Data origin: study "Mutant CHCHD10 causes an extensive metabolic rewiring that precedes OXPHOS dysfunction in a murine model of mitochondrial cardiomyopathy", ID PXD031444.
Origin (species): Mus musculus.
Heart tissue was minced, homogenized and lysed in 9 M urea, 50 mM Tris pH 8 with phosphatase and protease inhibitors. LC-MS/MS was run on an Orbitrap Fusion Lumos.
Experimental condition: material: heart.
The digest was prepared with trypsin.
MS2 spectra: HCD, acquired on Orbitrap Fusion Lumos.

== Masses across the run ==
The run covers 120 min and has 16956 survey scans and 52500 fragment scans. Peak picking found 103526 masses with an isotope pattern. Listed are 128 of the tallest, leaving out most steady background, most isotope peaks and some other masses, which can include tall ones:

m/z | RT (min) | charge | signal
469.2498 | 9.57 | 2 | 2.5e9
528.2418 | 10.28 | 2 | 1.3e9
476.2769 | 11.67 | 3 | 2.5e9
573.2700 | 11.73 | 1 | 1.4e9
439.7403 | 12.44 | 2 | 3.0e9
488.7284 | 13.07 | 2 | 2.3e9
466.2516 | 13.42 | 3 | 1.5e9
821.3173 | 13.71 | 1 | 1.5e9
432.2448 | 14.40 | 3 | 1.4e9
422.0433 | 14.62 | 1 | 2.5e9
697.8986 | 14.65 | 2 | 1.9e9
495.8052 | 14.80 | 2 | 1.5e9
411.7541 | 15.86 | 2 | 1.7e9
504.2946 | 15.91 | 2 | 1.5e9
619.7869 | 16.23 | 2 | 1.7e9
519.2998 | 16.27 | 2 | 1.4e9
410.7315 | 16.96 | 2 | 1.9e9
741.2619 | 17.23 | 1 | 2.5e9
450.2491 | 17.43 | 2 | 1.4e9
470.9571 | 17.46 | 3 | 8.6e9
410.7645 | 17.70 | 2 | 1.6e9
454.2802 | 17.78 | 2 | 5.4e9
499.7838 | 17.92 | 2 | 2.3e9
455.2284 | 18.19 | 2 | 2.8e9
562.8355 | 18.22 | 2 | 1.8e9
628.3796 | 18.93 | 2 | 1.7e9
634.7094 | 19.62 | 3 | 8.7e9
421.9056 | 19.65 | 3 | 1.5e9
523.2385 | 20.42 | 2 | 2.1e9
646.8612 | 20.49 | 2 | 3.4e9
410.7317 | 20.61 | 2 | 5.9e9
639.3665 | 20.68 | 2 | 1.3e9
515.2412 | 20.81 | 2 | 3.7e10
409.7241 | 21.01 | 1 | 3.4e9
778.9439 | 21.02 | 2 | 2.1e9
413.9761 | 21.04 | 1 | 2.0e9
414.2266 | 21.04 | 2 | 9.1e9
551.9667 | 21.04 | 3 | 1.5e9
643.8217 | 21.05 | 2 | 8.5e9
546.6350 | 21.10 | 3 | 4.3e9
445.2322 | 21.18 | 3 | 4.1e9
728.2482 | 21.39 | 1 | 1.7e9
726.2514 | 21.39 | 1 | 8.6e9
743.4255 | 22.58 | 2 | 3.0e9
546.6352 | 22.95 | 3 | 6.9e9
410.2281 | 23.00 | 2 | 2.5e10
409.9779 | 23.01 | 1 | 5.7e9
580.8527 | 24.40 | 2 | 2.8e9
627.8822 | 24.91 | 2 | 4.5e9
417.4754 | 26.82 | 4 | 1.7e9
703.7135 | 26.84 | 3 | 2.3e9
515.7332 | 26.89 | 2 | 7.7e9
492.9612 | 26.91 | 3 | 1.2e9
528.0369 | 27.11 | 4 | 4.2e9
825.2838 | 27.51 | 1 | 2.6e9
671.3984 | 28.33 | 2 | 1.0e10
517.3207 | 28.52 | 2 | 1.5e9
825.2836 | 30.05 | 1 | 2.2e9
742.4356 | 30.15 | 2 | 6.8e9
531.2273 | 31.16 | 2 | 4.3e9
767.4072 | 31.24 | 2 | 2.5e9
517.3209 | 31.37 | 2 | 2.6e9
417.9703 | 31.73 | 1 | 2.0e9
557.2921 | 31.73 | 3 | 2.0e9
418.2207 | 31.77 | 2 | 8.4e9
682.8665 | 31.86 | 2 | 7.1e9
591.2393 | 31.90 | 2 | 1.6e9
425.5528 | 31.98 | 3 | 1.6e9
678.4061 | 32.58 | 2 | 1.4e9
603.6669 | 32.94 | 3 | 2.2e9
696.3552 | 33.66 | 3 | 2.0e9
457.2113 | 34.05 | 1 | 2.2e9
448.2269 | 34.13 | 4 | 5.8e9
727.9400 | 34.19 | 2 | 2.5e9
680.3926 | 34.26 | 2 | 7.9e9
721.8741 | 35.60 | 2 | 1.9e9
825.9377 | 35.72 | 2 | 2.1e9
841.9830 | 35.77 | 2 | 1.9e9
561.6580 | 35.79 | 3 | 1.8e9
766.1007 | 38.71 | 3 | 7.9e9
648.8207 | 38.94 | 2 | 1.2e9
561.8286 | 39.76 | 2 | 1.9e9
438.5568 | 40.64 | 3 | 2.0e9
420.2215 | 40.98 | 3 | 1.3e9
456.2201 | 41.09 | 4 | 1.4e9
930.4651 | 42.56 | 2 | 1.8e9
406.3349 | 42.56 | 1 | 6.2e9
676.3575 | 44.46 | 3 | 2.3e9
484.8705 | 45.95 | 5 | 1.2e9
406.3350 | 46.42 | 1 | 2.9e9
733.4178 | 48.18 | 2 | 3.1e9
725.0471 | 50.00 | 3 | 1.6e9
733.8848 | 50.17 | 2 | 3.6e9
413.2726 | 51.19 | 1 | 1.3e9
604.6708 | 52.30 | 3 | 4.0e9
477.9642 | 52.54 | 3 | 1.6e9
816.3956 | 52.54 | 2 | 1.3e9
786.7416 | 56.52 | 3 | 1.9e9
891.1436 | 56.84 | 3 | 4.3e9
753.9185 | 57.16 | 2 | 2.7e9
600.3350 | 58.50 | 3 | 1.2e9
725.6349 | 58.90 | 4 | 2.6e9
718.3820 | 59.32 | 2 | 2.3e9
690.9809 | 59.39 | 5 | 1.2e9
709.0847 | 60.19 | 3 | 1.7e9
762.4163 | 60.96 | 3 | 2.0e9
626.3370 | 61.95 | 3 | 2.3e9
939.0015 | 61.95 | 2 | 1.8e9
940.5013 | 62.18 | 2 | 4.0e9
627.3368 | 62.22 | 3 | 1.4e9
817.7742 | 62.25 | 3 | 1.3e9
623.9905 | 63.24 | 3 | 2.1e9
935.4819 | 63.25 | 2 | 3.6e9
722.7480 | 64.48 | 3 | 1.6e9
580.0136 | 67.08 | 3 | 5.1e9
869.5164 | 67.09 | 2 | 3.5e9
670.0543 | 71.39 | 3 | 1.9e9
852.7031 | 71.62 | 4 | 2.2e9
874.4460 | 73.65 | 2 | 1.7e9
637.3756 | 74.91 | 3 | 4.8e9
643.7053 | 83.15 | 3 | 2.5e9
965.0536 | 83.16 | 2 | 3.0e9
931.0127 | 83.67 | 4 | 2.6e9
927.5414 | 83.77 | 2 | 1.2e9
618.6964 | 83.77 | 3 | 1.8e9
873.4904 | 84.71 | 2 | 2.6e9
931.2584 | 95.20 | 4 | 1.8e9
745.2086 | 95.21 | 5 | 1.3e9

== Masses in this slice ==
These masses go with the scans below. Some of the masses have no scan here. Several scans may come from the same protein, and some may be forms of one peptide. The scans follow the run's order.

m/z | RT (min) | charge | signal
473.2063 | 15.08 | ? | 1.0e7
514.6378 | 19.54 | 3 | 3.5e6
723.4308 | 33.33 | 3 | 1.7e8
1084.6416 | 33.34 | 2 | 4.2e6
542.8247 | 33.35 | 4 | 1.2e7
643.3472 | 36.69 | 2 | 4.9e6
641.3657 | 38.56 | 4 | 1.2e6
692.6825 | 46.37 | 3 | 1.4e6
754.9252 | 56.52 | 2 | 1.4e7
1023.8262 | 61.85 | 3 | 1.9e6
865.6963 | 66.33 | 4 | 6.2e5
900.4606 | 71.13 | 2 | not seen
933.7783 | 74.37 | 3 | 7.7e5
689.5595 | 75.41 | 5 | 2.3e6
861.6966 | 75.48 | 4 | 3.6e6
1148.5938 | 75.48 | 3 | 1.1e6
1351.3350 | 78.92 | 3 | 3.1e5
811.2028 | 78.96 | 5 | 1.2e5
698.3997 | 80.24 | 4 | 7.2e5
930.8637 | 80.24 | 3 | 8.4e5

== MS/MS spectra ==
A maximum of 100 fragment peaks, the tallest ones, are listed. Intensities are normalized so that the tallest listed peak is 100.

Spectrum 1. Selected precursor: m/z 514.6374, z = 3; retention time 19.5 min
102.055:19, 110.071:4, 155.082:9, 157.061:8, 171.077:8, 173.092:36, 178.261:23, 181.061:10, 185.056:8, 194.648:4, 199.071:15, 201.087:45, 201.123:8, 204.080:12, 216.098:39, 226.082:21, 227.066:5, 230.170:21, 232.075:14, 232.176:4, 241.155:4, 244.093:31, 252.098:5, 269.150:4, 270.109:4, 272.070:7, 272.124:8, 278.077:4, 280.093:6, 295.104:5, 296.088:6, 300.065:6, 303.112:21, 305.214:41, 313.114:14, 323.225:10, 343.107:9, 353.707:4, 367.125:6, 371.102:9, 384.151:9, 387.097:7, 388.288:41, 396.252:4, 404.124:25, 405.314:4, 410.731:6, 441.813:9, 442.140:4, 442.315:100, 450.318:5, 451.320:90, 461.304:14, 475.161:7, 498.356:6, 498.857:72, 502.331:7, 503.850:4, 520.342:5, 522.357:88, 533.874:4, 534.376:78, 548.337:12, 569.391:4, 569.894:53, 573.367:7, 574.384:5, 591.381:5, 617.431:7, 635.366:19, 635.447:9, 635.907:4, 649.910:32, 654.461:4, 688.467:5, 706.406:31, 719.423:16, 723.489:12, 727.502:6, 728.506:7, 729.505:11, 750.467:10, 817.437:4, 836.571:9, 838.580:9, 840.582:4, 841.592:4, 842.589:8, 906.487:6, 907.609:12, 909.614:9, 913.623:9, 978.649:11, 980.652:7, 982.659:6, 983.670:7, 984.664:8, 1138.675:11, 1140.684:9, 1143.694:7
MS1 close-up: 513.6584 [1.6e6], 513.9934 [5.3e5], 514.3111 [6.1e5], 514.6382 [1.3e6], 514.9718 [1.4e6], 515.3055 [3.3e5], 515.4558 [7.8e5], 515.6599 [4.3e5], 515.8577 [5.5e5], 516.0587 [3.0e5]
Top candidate: NEC[Carbamidomethyl]AAIK[TMTpro]K[TMTpro]
Chance of being right: 99%
Source protein: Histone-lysine N-methyltransferase Smyd1 (Smyd1, P97443)
Annotation:
- 451.320: y1
- 442.315: y2^2
- 498.857: y3^2
- 534.376: y4^2
- 569.894: y5^2
- 649.910: y6^2
- 244.093: b2
- 404.124: b3
- 475.161: b4
- 226.082: b2-H2O
- 227.066: b2-NH3
- 387.097: b3-NH3
- 216.098: a2
- 303.112: int(C[Carbamidomethyl]AA)
- 617.431: int(AIK[TMTpro])
- 688.467: int(AAIK[TMTpro])
- 102.055: imm. E
- 305.214: intact tag

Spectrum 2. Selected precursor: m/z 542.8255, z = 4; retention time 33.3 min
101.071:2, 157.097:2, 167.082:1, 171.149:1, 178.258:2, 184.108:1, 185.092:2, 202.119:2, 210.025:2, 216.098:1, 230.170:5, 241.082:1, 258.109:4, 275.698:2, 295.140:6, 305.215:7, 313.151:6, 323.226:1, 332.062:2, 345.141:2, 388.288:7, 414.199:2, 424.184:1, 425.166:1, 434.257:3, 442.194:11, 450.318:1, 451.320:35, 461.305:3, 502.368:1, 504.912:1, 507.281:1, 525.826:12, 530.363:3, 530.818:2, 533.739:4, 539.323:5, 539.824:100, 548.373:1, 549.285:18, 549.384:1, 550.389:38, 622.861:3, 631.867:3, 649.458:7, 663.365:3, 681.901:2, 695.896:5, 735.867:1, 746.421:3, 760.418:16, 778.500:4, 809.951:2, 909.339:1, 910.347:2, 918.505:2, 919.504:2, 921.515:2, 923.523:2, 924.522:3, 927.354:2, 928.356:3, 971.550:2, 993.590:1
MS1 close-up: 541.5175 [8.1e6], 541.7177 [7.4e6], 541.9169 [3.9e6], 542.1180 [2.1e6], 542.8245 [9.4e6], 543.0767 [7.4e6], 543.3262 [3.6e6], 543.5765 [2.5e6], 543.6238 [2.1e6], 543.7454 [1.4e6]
Top candidate: [TMTpro]-EDPK[TMTpro]PSQEVVK[TMTpro]
Chance of being right: 99%
Source protein: Histone-lysine N-methyltransferase Smyd1 (Smyd1, P97443)
Annotation:
- 451.320: y1
- 550.389: y2
- 275.698: y2^2
- 649.458: y3
- 778.500: y4
- 993.590: y6
- 434.257: b1
- 549.285: b2
- 539.824: b4^2
- 631.867: b6^2
- 695.896: b7^2
- 760.418: b8^2
- 809.951: b9^2
- 530.818: b4-H2O^2
- 622.861: b6-H2O^2
- 157.097: int(PS-CO)
- 167.082: int(PS-H2O)
- 185.092: int(PS)
- 216.098: int(SQ)
- 258.109: int(QE)
- 295.140: int(PSQ-H2O)
- 313.151: int(PSQ)
- 345.141: int(SQE)
- 442.194: int(PSQE)
- 502.368: int(PK[TMTpro]-CO)
- 530.363: int(PK[TMTpro])
- 971.550: int(PK[TMTpro]PSQE)
- 101.071: imm. Q
- 305.215: intact tag

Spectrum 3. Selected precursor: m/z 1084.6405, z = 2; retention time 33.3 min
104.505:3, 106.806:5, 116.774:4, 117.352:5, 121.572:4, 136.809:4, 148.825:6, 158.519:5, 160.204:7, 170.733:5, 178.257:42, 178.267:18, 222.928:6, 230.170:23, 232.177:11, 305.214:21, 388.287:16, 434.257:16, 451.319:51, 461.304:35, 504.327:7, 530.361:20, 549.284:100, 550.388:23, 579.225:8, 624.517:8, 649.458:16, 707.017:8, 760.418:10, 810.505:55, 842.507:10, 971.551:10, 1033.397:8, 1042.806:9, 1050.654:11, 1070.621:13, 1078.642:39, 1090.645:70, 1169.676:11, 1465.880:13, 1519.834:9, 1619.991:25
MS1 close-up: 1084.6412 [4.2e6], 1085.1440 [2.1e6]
Same neutral mass as scan 2, at another charge and at about the same time. Recurring here: that scan's b1, b2, b8^2, y1, y2 and y3.
Top candidate: [TMTpro]-EDPK[TMTpro]PSQEVVK[TMTpro]
Chance of being right: 99%
Source protein: Histone-lysine N-methyltransferase Smyd1 (Smyd1, P97443)
Annotation:
- 451.319: y1
- 550.388: y2
- 649.458: y3
- 1090.645: y7
- 1619.991: y9
- 810.505: y9^2
- 434.257: b1
- 549.284: b2
- 1078.642: b4
- 1519.834: b8
- 760.418: b8^2
- 530.361: int(PK[TMTpro])
- 842.507: int(PK[TMTpro]PSQ)
- 971.551: int(PK[TMTpro]PSQE)
- 305.214: intact tag

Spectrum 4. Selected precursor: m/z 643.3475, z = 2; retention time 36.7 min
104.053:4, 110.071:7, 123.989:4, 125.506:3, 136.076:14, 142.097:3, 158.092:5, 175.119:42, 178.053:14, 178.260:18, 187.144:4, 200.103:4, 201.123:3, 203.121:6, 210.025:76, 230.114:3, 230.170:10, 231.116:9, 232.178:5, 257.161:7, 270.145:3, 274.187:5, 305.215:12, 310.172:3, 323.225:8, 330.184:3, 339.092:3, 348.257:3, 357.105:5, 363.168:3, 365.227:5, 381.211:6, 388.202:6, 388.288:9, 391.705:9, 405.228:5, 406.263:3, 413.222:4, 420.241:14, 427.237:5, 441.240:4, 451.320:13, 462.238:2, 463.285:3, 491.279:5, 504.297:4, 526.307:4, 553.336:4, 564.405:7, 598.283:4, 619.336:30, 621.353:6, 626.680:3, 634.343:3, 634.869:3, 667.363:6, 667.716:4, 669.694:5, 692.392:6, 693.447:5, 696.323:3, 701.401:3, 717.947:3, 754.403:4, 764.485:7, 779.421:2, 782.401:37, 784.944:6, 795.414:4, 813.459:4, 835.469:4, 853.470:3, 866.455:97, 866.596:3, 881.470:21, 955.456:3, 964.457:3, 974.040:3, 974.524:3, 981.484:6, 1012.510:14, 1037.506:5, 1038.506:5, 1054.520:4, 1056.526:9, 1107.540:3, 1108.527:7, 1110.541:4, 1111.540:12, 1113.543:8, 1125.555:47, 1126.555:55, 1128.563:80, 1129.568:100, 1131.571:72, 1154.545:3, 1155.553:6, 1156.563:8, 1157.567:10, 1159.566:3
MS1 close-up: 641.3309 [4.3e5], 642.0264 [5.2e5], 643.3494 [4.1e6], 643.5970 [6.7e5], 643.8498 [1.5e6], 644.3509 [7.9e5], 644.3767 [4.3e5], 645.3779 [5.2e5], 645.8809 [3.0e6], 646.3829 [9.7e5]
Top candidate: [TMTpro]-DAQYVMVR
Chance of being right: 99%
Source protein: Desmoglein-2 (Dsg2, O55111)
Annotation:
- 175.119: y1
- 274.187: y2
- 405.228: y3
- 504.297: y4
- 667.363: y5
- 795.414: y6
- 866.455: y7
- 420.241: b1
- 491.279: b2
- 619.336: b3
- 782.401: b4
- 881.470: b5
- 1012.510: b6
- 158.092: y1-NH3
- 257.161: y2-NH3
- 388.202: y3-NH3
- 463.285: a2
- 754.403: a4
- 853.470: a5
- 634.343: precursor-H2O^2
- 330.184: int(VMV)
- 363.168: int(AQY)
- 462.238: int(AQYV)
- 104.053: imm. M
- 136.076: imm. Y
- 305.215: intact tag

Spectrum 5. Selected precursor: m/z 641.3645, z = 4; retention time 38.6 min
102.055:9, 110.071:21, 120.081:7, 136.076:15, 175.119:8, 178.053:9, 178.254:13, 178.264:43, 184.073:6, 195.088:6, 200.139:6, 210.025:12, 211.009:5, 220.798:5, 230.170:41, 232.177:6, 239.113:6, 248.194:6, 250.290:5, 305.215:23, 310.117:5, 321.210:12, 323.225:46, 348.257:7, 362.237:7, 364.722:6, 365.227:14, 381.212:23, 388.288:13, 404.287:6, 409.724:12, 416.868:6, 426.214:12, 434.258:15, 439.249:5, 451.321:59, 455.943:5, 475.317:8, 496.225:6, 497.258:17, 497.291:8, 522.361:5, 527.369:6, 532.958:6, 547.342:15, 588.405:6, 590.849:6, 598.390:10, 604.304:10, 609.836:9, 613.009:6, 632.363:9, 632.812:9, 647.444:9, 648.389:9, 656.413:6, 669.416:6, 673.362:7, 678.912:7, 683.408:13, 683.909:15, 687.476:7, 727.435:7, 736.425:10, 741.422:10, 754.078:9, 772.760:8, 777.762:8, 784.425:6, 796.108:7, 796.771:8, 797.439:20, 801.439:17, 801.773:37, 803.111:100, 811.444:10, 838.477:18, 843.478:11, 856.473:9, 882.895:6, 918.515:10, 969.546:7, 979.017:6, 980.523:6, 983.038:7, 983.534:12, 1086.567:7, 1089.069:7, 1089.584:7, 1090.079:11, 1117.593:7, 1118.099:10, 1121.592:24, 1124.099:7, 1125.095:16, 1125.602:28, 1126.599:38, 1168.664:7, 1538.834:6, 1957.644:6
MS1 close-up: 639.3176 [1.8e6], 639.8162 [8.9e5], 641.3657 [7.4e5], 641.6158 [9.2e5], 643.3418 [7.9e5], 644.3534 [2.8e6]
Top candidate: [TMTpro]-EK[TMTpro]EGQRQELEEFK[TMTpro]
Chance of being right: 90%
Source protein: Protein PET100 homolog, mitochondrial (Pet100, P0DJE0)
Annotation:
- 451.321: y1
- 598.390: y2
- 727.435: y3
- 856.473: y4
- 969.546: y5
- 784.425: y10^2
- 434.258: b1
- 590.849: b5^2
- 797.439: b8^2
- 918.515: b10^2
- 983.038: b11^2
- 838.477: y4-H2O
- 102.055: imm. E
- 120.081: imm. F
- 305.215: intact tag
- 983.534: b11^2 13C

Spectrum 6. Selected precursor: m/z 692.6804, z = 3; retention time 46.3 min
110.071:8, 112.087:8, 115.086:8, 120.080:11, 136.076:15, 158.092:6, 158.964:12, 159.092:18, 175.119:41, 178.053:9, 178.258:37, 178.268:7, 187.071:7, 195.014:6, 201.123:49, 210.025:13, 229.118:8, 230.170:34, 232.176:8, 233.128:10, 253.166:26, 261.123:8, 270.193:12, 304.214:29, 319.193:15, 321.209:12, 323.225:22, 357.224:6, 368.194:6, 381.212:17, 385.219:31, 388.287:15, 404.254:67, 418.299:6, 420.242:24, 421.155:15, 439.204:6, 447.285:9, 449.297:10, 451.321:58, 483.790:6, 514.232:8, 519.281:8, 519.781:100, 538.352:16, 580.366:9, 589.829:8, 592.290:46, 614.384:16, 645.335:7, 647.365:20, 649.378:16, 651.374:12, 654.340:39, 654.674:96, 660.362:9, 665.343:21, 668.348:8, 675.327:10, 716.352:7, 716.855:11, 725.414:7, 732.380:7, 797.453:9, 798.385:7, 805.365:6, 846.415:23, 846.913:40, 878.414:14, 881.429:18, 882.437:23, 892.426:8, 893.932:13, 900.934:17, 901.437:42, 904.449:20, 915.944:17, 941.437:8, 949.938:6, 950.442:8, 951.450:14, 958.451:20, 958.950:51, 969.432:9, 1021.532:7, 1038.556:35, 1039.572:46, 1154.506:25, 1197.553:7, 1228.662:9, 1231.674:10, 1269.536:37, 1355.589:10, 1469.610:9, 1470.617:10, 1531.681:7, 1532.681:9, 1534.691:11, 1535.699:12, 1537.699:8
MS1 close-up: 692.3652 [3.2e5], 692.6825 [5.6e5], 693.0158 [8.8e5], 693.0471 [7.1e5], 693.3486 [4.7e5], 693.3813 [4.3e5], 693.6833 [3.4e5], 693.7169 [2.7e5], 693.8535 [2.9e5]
Top candidate: DIRPYC[Carbamidomethyl]YWDAEK[TMTpro]R
Chance of being right: 99%
Source protein: Aspartate aminotransferase, cytoplasmic (Got1, P05201)
Annotation:
- 175.119: y1
- 304.214: y2^2
- 404.254: y4^2
- 716.352: y8^2
- 846.415: y10^2
- 654.340: y12^3
- 229.118: b2
- 385.219: b3
- 645.335: b5
- 805.365: b6
- 1154.506: b8
- 1269.536: b9
- 1469.610: b11
- 158.092: y1-NH3
- 915.944: y11-NH3^2
- 368.194: b3-NH3
- 233.128: b4-NH3^2
- 201.123: a2
- 357.224: a3
- 421.155: int(PYC[Carbamidomethyl])
- 112.087: imm. R-NH3
- 136.076: imm. Y
- 159.092: imm. W
- 716.855: y8^2 13C
- 846.913: y10^2 13C
- 1470.617: b11 13C

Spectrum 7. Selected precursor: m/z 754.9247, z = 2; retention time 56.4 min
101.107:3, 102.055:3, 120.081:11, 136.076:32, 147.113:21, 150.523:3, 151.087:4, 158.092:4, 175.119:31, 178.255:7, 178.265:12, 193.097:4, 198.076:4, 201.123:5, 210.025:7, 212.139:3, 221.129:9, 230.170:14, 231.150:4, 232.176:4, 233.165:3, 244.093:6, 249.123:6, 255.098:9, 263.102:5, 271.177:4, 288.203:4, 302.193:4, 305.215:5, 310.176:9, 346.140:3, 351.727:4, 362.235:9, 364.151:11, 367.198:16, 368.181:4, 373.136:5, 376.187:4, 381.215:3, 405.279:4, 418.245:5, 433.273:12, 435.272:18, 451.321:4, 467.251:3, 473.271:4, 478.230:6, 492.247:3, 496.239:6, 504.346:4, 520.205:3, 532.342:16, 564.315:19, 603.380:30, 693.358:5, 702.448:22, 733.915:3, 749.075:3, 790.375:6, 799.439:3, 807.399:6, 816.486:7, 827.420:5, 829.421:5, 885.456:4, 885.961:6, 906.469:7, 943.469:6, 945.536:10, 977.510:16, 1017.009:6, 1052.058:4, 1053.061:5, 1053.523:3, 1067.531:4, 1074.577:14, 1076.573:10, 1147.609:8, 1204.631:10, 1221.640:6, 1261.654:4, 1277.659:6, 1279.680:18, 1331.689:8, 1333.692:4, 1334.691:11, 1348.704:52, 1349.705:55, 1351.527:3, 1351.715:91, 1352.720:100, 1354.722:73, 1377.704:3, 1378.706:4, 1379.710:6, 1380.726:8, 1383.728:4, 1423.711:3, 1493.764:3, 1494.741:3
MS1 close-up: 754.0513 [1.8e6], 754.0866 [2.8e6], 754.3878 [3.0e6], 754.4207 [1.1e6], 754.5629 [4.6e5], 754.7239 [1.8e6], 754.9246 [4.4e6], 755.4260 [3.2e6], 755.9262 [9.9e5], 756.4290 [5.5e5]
Top candidate: [TMTpro]-GAVAVNEEFLR
Chance of being right: 99%
Source protein: Desmoglein-2 (Dsg2, O55111)
Annotation:
- 175.119: y1
- 288.203: y2
- 435.272: y3
- 564.315: y4
- 693.358: y5
- 807.399: y6
- 906.469: y7
- 977.510: y8
- 1076.573: y9
- 1147.609: y10
- 362.235: b1
- 433.273: b2
- 532.342: b3
- 603.380: b4
- 702.448: b5
- 816.486: b6
- 945.536: b7
- 1074.577: b8
- 1221.640: b9
- 158.092: y1-NH3
- 271.177: y2-NH3
- 418.245: y3-NH3
- 790.375: y6-NH3
- 405.279: a2
- 504.346: a3
- 373.136: int(NEE)
- 520.205: int(NEEF)
- 102.055: imm. E
- 120.081: imm. F
- 305.215: intact tag

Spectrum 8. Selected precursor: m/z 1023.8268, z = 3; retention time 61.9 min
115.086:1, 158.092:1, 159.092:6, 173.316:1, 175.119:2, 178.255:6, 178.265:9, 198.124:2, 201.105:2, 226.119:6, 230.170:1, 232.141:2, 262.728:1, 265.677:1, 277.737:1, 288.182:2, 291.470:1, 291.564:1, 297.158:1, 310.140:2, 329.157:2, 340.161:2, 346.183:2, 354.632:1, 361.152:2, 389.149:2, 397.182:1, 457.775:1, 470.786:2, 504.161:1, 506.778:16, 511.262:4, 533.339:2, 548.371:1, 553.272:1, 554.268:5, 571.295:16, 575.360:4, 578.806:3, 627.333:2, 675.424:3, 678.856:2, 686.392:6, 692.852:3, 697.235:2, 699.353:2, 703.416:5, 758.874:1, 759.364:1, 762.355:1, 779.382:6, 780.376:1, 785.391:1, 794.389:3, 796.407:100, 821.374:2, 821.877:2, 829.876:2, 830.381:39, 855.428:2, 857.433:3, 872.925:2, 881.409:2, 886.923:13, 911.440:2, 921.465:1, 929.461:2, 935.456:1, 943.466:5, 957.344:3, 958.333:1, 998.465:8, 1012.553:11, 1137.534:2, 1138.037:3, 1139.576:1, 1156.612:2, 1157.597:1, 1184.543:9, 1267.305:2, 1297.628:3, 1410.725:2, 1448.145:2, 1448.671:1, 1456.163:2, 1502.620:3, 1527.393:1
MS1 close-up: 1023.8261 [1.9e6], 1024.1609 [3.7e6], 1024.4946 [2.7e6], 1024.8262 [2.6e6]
Top candidate: [TMTpro]-NRQPPDSGPMC[Carbamidomethyl]DLLWSDPQPQNGR
Chance of being right: 99%
Source protein: Serine/threonine-protein phosphatase 5 (Ppp5c, Q60676)
Annotation:
- 175.119: y1
- 232.141: y2
- 346.183: y3
- 571.295: y5
- 699.353: y6
- 796.407: y7
- 911.440: y8
- 998.465: y9
- 1184.543: y10
- 1297.628: y11
- 1410.725: y12
- 575.360: b2
- 288.182: b2^2
- 703.416: b3
- 1012.553: b6
- 506.778: b6^2
- 1156.612: b8
- 578.806: b8^2
- 627.333: b9^2
- 692.852: b10^2
- 830.381: b12^2
- 886.923: b13^2
- 943.466: b14^2
- 1137.534: b17^2
- 158.092: y1-NH3
- 329.157: y3-NH3
- 554.268: y5-NH3
- 779.382: y7-NH3
- 686.392: b3-NH3
- 1139.576: b8-NH3
- 821.374: b12-H2O^2
- 675.424: a3
- 198.124: int(QP-CO)
- 226.119: int(QP)
- 310.140: int(PPD)
- 340.161: int(PQN)
- 389.149: int(C[Carbamidomethyl]DL)
- 397.182: int(PQNG)
- 504.161: int(PMC[Carbamidomethyl]D)
- 159.092: imm. W
- 821.877: b12-H2O^2 13C
- 1138.037: b17^2 13C

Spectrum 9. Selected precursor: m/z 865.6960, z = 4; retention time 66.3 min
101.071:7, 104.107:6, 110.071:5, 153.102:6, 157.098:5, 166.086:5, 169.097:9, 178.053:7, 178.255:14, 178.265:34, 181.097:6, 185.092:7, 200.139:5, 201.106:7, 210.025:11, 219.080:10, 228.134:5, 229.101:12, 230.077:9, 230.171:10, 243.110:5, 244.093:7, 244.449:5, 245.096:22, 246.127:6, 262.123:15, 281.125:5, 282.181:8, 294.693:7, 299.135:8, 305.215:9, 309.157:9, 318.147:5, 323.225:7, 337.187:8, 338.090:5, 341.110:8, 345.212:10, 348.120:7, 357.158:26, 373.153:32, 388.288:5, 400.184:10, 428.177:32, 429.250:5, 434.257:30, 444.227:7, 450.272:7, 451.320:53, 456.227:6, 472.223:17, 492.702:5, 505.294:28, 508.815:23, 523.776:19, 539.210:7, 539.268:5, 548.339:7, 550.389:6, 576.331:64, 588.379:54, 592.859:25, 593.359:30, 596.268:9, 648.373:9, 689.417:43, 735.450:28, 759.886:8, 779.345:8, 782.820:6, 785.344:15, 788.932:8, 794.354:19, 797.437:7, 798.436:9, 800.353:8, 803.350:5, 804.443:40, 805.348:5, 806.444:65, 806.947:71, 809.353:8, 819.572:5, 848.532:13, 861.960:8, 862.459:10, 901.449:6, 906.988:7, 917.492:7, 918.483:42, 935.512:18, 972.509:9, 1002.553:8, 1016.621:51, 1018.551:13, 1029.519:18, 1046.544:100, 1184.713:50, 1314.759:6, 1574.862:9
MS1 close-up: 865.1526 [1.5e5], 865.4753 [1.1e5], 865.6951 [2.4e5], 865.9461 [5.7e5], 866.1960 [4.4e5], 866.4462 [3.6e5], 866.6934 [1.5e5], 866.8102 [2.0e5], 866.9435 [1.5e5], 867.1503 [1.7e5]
Top candidate: [TMTpro]-EAALN[Deamidated]NQPM[Oxidation]QVMAEPSNEPAPALFHK[TMTpro]
Chance of being right: 70%
Not ruled out: [TMTpro]-EAALN[Deamidated]NQPMQVM[Oxidation]AEPSNEPAPALFHK[TMTpro] (15%); [TMTpro]-EAALN[Deamidated]NQP[Oxidation]MQVMAEPSNEPAPALFHK[TMTpro] (10%)
The fragments leave the site open.
Source protein: Histone-lysine N-methyltransferase Smyd1 (Smyd1, P97443)
Annotation (best match):
- 451.320: y1
- 588.379: y2
- 294.693: y2^2
- 735.450: y3
- 848.532: y4
- 1016.621: y6
- 508.815: y6^2
- 1184.713: y8
- 592.859: y8^2
- 806.444: y12^2
- 434.257: b1
- 505.294: b2
- 576.331: b3
- 689.417: b4
- 804.443: b5
- 918.483: b6
- 1046.544: b7
- 648.373: y9-H2O^2
- 797.437: y12-H2O^2
- 861.960: y13-H2O^2
- 862.459: y13-NH3^2
- 1029.519: b7-NH3
- 548.339: a3
- 1018.551: a7
- 157.098: int(PS-CO)
- 169.097: int(PA)
- 185.092: int(PS)
- 200.139: int(QV-CO)
- 228.134: int(QV)
- 230.077: int(N[Deamidated]N)
- 243.110: int(NQ)
- 244.093: int(NE)
- 245.096: int(PM[Oxidation])
- 281.125: int(PSN-H2O)
- 282.181: int(PAL)
- 299.135: int(PSN)
- 337.187: int(PAPA)
- 373.153: int(QPM[Oxidation])
- 428.177: int(EPSN)
- 429.250: int(PALF)
- 450.272: int(PAPAL)
- 472.223: int(PM[Oxidation]QV)
- 596.268: int(PSNEPA)
- 101.071: imm. Q
- 110.071: imm. H
- 305.215: intact tag
- 593.359: y8^2 13C
- 806.947: y12^2 13C

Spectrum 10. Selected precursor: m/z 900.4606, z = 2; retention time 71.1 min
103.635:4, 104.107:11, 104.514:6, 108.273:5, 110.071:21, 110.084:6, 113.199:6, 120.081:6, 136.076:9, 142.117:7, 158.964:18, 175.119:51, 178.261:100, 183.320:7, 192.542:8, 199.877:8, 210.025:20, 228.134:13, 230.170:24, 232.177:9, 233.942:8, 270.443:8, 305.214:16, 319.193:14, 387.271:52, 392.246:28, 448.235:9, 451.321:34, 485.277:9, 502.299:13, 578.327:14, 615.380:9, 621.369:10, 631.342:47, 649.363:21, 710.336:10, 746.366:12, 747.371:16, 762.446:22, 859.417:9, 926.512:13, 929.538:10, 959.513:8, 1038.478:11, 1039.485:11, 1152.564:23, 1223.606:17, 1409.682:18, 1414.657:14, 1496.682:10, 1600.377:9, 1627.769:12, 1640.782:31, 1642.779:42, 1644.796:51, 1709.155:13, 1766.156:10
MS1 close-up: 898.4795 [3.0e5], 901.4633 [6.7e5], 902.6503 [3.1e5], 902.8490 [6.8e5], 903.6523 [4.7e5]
Top candidate: [TMTpro]-SWALYEDEDVIR
Chance of being right: 99%
Source protein: NCK-interacting protein with SH3 domain (Nckipsd, Q9ESJ4)
Annotation:
- 175.119: y1
- 387.271: y3
- 502.299: y4
- 631.342: y5
- 746.366: y6
- 1038.478: y8
- 392.246: b1
- 578.327: b2
- 649.363: b3
- 762.446: b4
- 485.277: y4-NH3
- 621.369: a3
- 136.076: imm. Y
- 305.214: intact tag
- 1039.485: y8 13C

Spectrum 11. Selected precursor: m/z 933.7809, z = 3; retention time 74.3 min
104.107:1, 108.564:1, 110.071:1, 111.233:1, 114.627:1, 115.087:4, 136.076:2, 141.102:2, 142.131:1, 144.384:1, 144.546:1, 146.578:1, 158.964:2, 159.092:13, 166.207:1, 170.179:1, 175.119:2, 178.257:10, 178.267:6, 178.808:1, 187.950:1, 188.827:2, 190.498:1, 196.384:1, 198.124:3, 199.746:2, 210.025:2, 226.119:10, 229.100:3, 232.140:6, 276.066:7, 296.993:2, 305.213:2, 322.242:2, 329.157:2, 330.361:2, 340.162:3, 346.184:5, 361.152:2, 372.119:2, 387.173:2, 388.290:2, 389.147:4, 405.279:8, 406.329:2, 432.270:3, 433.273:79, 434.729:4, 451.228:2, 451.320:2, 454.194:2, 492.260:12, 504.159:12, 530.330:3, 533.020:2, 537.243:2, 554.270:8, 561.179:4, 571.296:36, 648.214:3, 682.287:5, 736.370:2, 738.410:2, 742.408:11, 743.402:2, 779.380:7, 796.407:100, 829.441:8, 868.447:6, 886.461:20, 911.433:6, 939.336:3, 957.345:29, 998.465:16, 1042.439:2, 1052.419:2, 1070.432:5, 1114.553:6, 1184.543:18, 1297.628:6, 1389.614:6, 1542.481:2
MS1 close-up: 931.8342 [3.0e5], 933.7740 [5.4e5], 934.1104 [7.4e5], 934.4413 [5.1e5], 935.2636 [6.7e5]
Against scan 8, this peptide measures about 270.14 Da lighter. Shared peaks include scan 8's y2, y3, y5, y7, y8, y9, y10 and y11. Moved by the same mass: scan 8's b3 to 433.273 (b1 here), b6 to 742.408 (b4 here), b8 to 886.461 (b6 here).
Top candidate: [TMTpro]-QPPDSGPMC[Carbamidomethyl]DLLWSDPQPQNGR
Chance of being right: 99%
Source protein: Serine/threonine-protein phosphatase 5 (Ppp5c, Q60676)
Annotation:
- 175.119: y1
- 232.140: y2
- 346.184: y3
- 571.296: y5
- 796.407: y7
- 911.433: y8
- 998.465: y9
- 1184.543: y10
- 1297.628: y11
- 433.273: b1
- 530.330: b2
- 742.408: b4
- 829.441: b5
- 886.461: b6
- 1114.553: b8
- 1389.614: b10
- 329.157: y3-NH3
- 554.270: y5-NH3
- 779.380: y7-NH3
- 868.447: b6-H2O
- 405.279: a1
- 198.124: int(PQ-CO)
- 226.119: int(PQ)
- 229.100: int(PM)
- 276.066: int(C[Carbamidomethyl]D)
- 340.162: int(PQN)
- 389.147: int(C[Carbamidomethyl]DL)
- 451.228: int(PQPQ)
- 454.194: int(PPDSG)
- 504.159: int(PMC[Carbamidomethyl]D)
- 159.092: imm. W
- 305.213: intact tag

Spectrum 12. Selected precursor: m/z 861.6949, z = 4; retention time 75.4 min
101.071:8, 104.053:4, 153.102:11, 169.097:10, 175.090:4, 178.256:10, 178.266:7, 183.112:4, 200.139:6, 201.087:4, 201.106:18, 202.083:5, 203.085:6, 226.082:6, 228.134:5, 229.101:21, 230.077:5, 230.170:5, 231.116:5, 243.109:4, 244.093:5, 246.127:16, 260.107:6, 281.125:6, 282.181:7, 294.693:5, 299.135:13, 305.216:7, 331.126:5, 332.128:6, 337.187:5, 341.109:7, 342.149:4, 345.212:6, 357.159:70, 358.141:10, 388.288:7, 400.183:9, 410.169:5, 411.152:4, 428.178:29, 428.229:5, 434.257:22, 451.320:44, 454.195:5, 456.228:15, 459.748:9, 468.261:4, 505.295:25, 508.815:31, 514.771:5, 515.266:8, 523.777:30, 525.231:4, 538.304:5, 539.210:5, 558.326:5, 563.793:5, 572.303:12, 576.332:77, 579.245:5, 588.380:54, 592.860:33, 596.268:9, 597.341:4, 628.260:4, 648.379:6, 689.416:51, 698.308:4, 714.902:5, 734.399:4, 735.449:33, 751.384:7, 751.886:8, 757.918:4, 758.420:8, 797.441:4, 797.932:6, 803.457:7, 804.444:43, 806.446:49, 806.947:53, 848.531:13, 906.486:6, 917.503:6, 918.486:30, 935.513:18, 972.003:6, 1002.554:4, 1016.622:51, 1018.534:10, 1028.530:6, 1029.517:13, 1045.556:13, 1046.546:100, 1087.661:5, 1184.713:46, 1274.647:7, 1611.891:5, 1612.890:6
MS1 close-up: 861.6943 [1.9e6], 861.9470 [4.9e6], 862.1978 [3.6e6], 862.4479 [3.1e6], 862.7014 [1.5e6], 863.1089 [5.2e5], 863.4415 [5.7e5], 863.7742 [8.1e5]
Top candidate: [TMTpro]-EAALN[Deamidated]NQPMQVMAEPSNEPAPALFHK[TMTpro]
Chance of being right: 90%
Not ruled out: [TMTpro]-EAALNN[Deamidated]QPMQVMAEPSNEPAPALFHK[TMTpro] (10%)
The fragments leave the site open.
Source protein: Histone-lysine N-methyltransferase Smyd1 (Smyd1, P97443)
Annotation (best match):
- 451.320: y1
- 588.380: y2
- 294.693: y2^2
- 735.449: y3
- 848.531: y4
- 1016.622: y6
- 508.815: y6^2
- 1087.661: y7
- 1184.713: y8
- 592.860: y8^2
- 757.918: y11^2
- 1611.891: y12
- 806.446: y12^2
- 906.486: y14^2
- 972.003: y15^2
- 434.257: b1
- 505.295: b2
- 576.332: b3
- 689.416: b4
- 804.444: b5
- 918.486: b6
- 1046.546: b7
- 1274.647: b9
- 648.379: y9-H2O^2
- 797.441: y12-H2O^2
- 797.932: y12-NH3^2
- 558.326: b3-H2O
- 1028.530: b7-H2O
- 1029.517: b7-NH3
- 169.097: int(PA)
- 175.090: int(MA-CO)
- 200.139: int(QV-CO)
- 201.087: int(AE)
- 201.106: int(PM-CO)
- 202.083: int(SN)
- 203.085: int(MA)
- 226.082: int(NE-H2O)
- 228.134: int(QV)
- 229.101: int(PM)
- 230.077: int(N[Deamidated]N)
- 231.116: int(VM)
- 243.109: int(NQ)
- 244.093: int(NE)
- 260.107: int(MQ)
- 281.125: int(PSN-H2O)
- 282.181: int(PAL)
- 299.135: int(PSN)
- 331.126: int(SNE)
- 332.128: int(MAE)
- 337.187: int(PAPA)
- 357.159: int(QPM)
- 428.178: int(EPSN)
- 456.228: int(PMQV)
- 525.231: int(PSNEP)
- 596.268: int(PSNEPA)
- 597.341: int(PAPALF)
- 101.071: imm. Q
- 104.053: imm. M
- 305.216: intact tag
- 758.420: y11^2 13C
- 806.947: y12^2 13C
- 1612.890: y12 13C

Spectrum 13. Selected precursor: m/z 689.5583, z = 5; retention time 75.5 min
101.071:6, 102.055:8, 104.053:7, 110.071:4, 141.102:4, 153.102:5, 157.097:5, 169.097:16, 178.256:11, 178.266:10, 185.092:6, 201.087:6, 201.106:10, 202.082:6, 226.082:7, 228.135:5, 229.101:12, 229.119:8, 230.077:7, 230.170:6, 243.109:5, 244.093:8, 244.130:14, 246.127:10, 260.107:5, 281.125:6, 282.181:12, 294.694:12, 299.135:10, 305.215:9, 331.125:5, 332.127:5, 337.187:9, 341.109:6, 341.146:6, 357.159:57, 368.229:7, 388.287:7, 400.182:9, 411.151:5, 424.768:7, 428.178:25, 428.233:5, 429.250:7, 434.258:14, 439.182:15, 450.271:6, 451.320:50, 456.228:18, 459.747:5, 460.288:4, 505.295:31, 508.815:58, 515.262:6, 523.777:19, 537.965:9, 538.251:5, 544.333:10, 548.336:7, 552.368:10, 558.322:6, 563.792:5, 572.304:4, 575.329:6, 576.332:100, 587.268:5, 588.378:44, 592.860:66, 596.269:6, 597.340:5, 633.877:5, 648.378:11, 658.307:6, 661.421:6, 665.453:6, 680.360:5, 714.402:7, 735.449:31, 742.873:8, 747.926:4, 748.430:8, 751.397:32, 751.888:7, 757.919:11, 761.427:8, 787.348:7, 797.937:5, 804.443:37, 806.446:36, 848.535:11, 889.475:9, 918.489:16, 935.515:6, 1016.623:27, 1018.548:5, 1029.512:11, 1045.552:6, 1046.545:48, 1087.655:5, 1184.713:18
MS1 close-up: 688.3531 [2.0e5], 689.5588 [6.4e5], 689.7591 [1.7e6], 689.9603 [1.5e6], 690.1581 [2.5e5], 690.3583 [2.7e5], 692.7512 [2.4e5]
The same neutral mass as scan 12, at another charge and at about the same time. Recurring here: scan 12's y4, y6, y6^2, y7, y8, y8^2, y11^2 and y12^2.
Top candidate: [TMTpro]-EAALN[Deamidated]NQPMQVMAEPSNEPAPALFHK[TMTpro]
Chance of being right: 95%
Source protein: Histone-lysine N-methyltransferase Smyd1 (Smyd1, P97443)
Annotation:
- 451.320: y1
- 588.378: y2
- 294.694: y2^2
- 735.449: y3
- 368.229: y3^2
- 848.535: y4
- 424.768: y4^2
- 460.288: y5^2
- 1016.623: y6
- 508.815: y6^2
- 1087.655: y7
- 544.333: y7^2
- 1184.713: y8
- 592.860: y8^2
- 714.402: y10^2
- 757.919: y11^2
- 806.446: y12^2
- 537.965: y12^3
- 434.258: b1
- 505.295: b2
- 576.332: b3
- 804.443: b5
- 918.489: b6
- 1046.545: b7
- 648.378: y9-H2O^2
- 797.937: y12-NH3^2
- 558.322: b3-H2O
- 1029.512: b7-NH3
- 548.336: a3
- 1018.548: a7
- 141.102: int(PA-CO)
- 157.097: int(PS-CO)
- 169.097: int(PA)
- 185.092: int(PS)
- 201.087: int(AE)
- 201.106: int(PM-CO)
- 202.082: int(SN)
- 226.082: int(NE-H2O)
- 228.135: int(QV)
- 229.101: int(PM)
- 229.119: int(LN[Deamidated])
- 230.077: int(N[Deamidated]N)
- 243.109: int(NQ)
- 244.093: int(NE)
- 260.107: int(MQ)
- 281.125: int(PSN-H2O)
- 282.181: int(PAL)
- 299.135: int(PSN)
- 331.125: int(SNE)
- 332.127: int(MAE)
- 337.187: int(PAPA)
- 341.146: int(NEP)
- 357.159: int(QPM)
- 428.178: int(EPSN)
- 429.250: int(PALF)
- 450.271: int(PAPAL)
- 456.228: int(PMQV)
- 587.268: int(PMQVM)
- 596.269: int(PSNEPA)
- 597.340: int(PAPALF)
- 658.307: int(PMQVMA)
- 101.071: imm. Q
- 102.055: imm. E
- 104.053: imm. M
- 110.071: imm. H
- 305.215: intact tag

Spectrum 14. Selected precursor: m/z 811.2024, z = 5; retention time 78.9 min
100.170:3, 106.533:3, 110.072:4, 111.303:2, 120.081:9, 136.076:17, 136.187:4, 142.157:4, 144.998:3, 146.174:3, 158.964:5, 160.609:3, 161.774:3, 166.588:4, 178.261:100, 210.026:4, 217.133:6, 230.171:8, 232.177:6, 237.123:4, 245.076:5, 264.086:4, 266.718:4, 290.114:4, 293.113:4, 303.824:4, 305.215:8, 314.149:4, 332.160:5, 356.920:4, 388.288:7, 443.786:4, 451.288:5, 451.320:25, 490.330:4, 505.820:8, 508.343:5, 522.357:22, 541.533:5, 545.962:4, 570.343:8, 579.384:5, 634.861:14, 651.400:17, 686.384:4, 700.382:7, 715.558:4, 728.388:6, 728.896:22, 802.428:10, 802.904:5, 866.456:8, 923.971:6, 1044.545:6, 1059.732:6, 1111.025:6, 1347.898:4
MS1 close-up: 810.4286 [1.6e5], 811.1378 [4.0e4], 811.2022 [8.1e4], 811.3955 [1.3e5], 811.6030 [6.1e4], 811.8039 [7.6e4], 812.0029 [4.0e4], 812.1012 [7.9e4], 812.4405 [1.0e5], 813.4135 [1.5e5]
Top candidate: [TMTpro]-C[Carbamidomethyl]K[TMTpro]LEEMGFQDSDGDSQPFSLQETYEAK[TMTpro]
Chance of being right: 99%
Source protein: Septin-8 (Septin8, Q8CHH9)
Annotation:
- 451.320: y1
- 522.357: y2
- 651.400: y3
- 1044.545: y6
- 505.820: b3^2
- 570.343: b4^2
- 634.861: b5^2
- 700.382: b6^2
- 728.896: b7^2
- 802.428: b8^2
- 866.456: b9^2
- 923.971: b10^2
- 1111.025: b14^2
- 314.149: int(PFS-H2O)
- 332.160: int(PFS)
- 120.081: imm. F
- 136.076: imm. Y
- 305.215: intact tag

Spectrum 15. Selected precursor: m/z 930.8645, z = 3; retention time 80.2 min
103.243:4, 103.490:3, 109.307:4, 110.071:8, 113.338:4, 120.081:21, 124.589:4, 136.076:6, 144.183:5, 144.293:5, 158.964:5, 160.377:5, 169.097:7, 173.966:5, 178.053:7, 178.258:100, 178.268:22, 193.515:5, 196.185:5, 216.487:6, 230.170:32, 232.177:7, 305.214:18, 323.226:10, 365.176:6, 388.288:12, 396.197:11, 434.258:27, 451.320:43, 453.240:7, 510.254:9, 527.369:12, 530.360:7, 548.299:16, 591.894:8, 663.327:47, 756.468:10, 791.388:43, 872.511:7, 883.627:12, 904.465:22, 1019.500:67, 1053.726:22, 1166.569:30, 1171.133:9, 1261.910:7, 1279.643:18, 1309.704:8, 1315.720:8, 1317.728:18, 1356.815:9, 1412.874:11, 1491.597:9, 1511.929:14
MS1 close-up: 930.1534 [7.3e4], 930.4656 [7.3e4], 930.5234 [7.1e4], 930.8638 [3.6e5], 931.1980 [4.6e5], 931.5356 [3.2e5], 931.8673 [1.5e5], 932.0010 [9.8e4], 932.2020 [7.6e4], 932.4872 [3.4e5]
Top candidate: [TMTpro]-ENDQLDFIVETEGLK[TMTpro]K[TMTpro]
Chance of being right: 99%
Source protein: Tripartite motif-containing protein 2 (Trim2, Q9ESN6)
Annotation:
- 451.320: y1
- 883.627: y2
- 1053.726: y4
- 527.369: y4^2
- 591.894: y5^2
- 1412.874: y7
- 1511.929: y8
- 756.468: y8^2
- 434.258: b1
- 548.299: b2
- 663.327: b3
- 791.388: b4
- 904.465: b5
- 1019.500: b6
- 1166.569: b7
- 1279.643: b8
- 120.081: imm. F
- 305.214: intact tag

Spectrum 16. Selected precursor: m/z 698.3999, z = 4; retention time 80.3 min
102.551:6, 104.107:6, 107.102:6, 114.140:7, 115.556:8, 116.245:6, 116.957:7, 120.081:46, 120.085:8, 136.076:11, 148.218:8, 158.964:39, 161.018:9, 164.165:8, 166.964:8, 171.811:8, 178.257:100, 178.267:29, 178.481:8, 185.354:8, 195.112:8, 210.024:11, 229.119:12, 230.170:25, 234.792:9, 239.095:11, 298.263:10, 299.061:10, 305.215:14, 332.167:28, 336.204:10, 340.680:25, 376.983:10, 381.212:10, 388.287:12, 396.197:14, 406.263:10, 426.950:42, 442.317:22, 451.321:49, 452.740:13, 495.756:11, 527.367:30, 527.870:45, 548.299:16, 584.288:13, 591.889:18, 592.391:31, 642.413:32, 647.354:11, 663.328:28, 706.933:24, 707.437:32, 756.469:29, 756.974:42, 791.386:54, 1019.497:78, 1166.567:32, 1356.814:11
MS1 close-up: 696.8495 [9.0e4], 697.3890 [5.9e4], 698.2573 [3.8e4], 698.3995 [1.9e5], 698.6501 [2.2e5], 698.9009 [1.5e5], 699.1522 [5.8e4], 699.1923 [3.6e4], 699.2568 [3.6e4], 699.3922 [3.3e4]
The same neutral mass as scan 15, in a different charge state and at about the same time. Shared peaks include scan 15's b3, b4, b6, b7, y1, y4^2, y5^2 and y8^2.
Top candidate: [TMTpro]-ENDQLDFIVETEGLK[TMTpro]K[TMTpro]
Chance of being right: 99%
Source protein: Tripartite motif-containing protein 2 (Trim2, Q9ESN6)
Annotation:
- 451.321: y1
- 442.317: y2^2
- 527.367: y4^2
- 591.889: y5^2
- 642.413: y6^2
- 706.933: y7^2
- 756.469: y8^2
- 548.299: b2
- 663.328: b3
- 791.386: b4
- 1019.497: b6
- 1166.567: b7
- 406.263: a1
- 120.081: imm. F
- 305.215: intact tag
- 707.437: y7^2 13C
- 756.974: y8^2 13C

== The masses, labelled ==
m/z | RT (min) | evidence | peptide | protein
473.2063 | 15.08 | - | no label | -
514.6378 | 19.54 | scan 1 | NEC[Carbamidomethyl]AAIK[TMTpro]K[TMTpro] | Smyd1
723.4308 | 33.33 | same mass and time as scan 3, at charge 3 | [TMTpro]-EDPK[TMTpro]PSQEVVK[TMTpro] | Smyd1
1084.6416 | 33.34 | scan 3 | [TMTpro]-EDPK[TMTpro]PSQEVVK[TMTpro] | Smyd1
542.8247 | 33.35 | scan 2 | [TMTpro]-EDPK[TMTpro]PSQEVVK[TMTpro] | Smyd1
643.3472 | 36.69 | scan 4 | [TMTpro]-DAQYVMVR | Dsg2
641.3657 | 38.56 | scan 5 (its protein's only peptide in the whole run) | [TMTpro]-EK[TMTpro]EGQRQELEEFK[TMTpro] | Pet100 (rests on one peptide)
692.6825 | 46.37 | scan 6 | DIRPYC[Carbamidomethyl]YWDAEK[TMTpro]R | Got1
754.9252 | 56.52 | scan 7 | [TMTpro]-GAVAVNEEFLR | Dsg2
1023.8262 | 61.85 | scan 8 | [TMTpro]-NRQPPDSGPMC[Carbamidomethyl]DLLWSDPQPQNGR | Ppp5c
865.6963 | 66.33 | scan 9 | [TMTpro]-EAALN[Deamidated]NQPM[Oxidation]QVMAEPSNEPAPALFHK[TMTpro] (site uncertain) | Smyd1
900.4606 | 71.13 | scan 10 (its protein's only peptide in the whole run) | [TMTpro]-SWALYEDEDVIR | Nckipsd (rests on one peptide)
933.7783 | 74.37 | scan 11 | [TMTpro]-QPPDSGPMC[Carbamidomethyl]DLLWSDPQPQNGR | Ppp5c
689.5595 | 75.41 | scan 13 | [TMTpro]-EAALN[Deamidated]NQPMQVMAEPSNEPAPALFHK[TMTpro] | Smyd1
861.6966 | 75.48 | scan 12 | [TMTpro]-EAALN[Deamidated]NQPMQVMAEPSNEPAPALFHK[TMTpro] (site uncertain) | Smyd1
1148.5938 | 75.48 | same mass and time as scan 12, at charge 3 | [TMTpro]-EAALN[Deamidated]NQPMQVMAEPSNEPAPALFHK[TMTpro] (site uncertain) | Smyd1
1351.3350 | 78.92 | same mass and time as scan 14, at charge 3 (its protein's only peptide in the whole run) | [TMTpro]-C[Carbamidomethyl]K[TMTpro]LEEMGFQDSDGDSQPFSLQETYEAK[TMTpro] | Septin8 (rests on one peptide)
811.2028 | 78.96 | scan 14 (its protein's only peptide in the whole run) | [TMTpro]-C[Carbamidomethyl]K[TMTpro]LEEMGFQDSDGDSQPFSLQETYEAK[TMTpro] | Septin8 (rests on one peptide)
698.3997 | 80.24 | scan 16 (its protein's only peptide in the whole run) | [TMTpro]-ENDQLDFIVETEGLK[TMTpro]K[TMTpro] | Trim2 (rests on one peptide)
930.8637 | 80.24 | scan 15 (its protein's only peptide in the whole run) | [TMTpro]-ENDQLDFIVETEGLK[TMTpro]K[TMTpro] | Trim2 (rests on one peptide)

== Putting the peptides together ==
- Scans 1, 2, 3, 9, 12 and 13: 3 peptides of Histone-lysine N-methyltransferase Smyd1 (Smyd1, P97443). These scans cover residues 88-95, 293-303 and 463-488 of its 490 residues.
- Scans 4 and 7: 2 peptides of Desmoglein-2 (Dsg2, O55111). These scans cover residues 767-777 and 1013-1020 of its 1122 residues.
- Scans 8 and 11: 2 peptides of Serine/threonine-protein phosphatase 5 (Ppp5c, Q60676). These scans cover residues 372-395 of its 499 residues.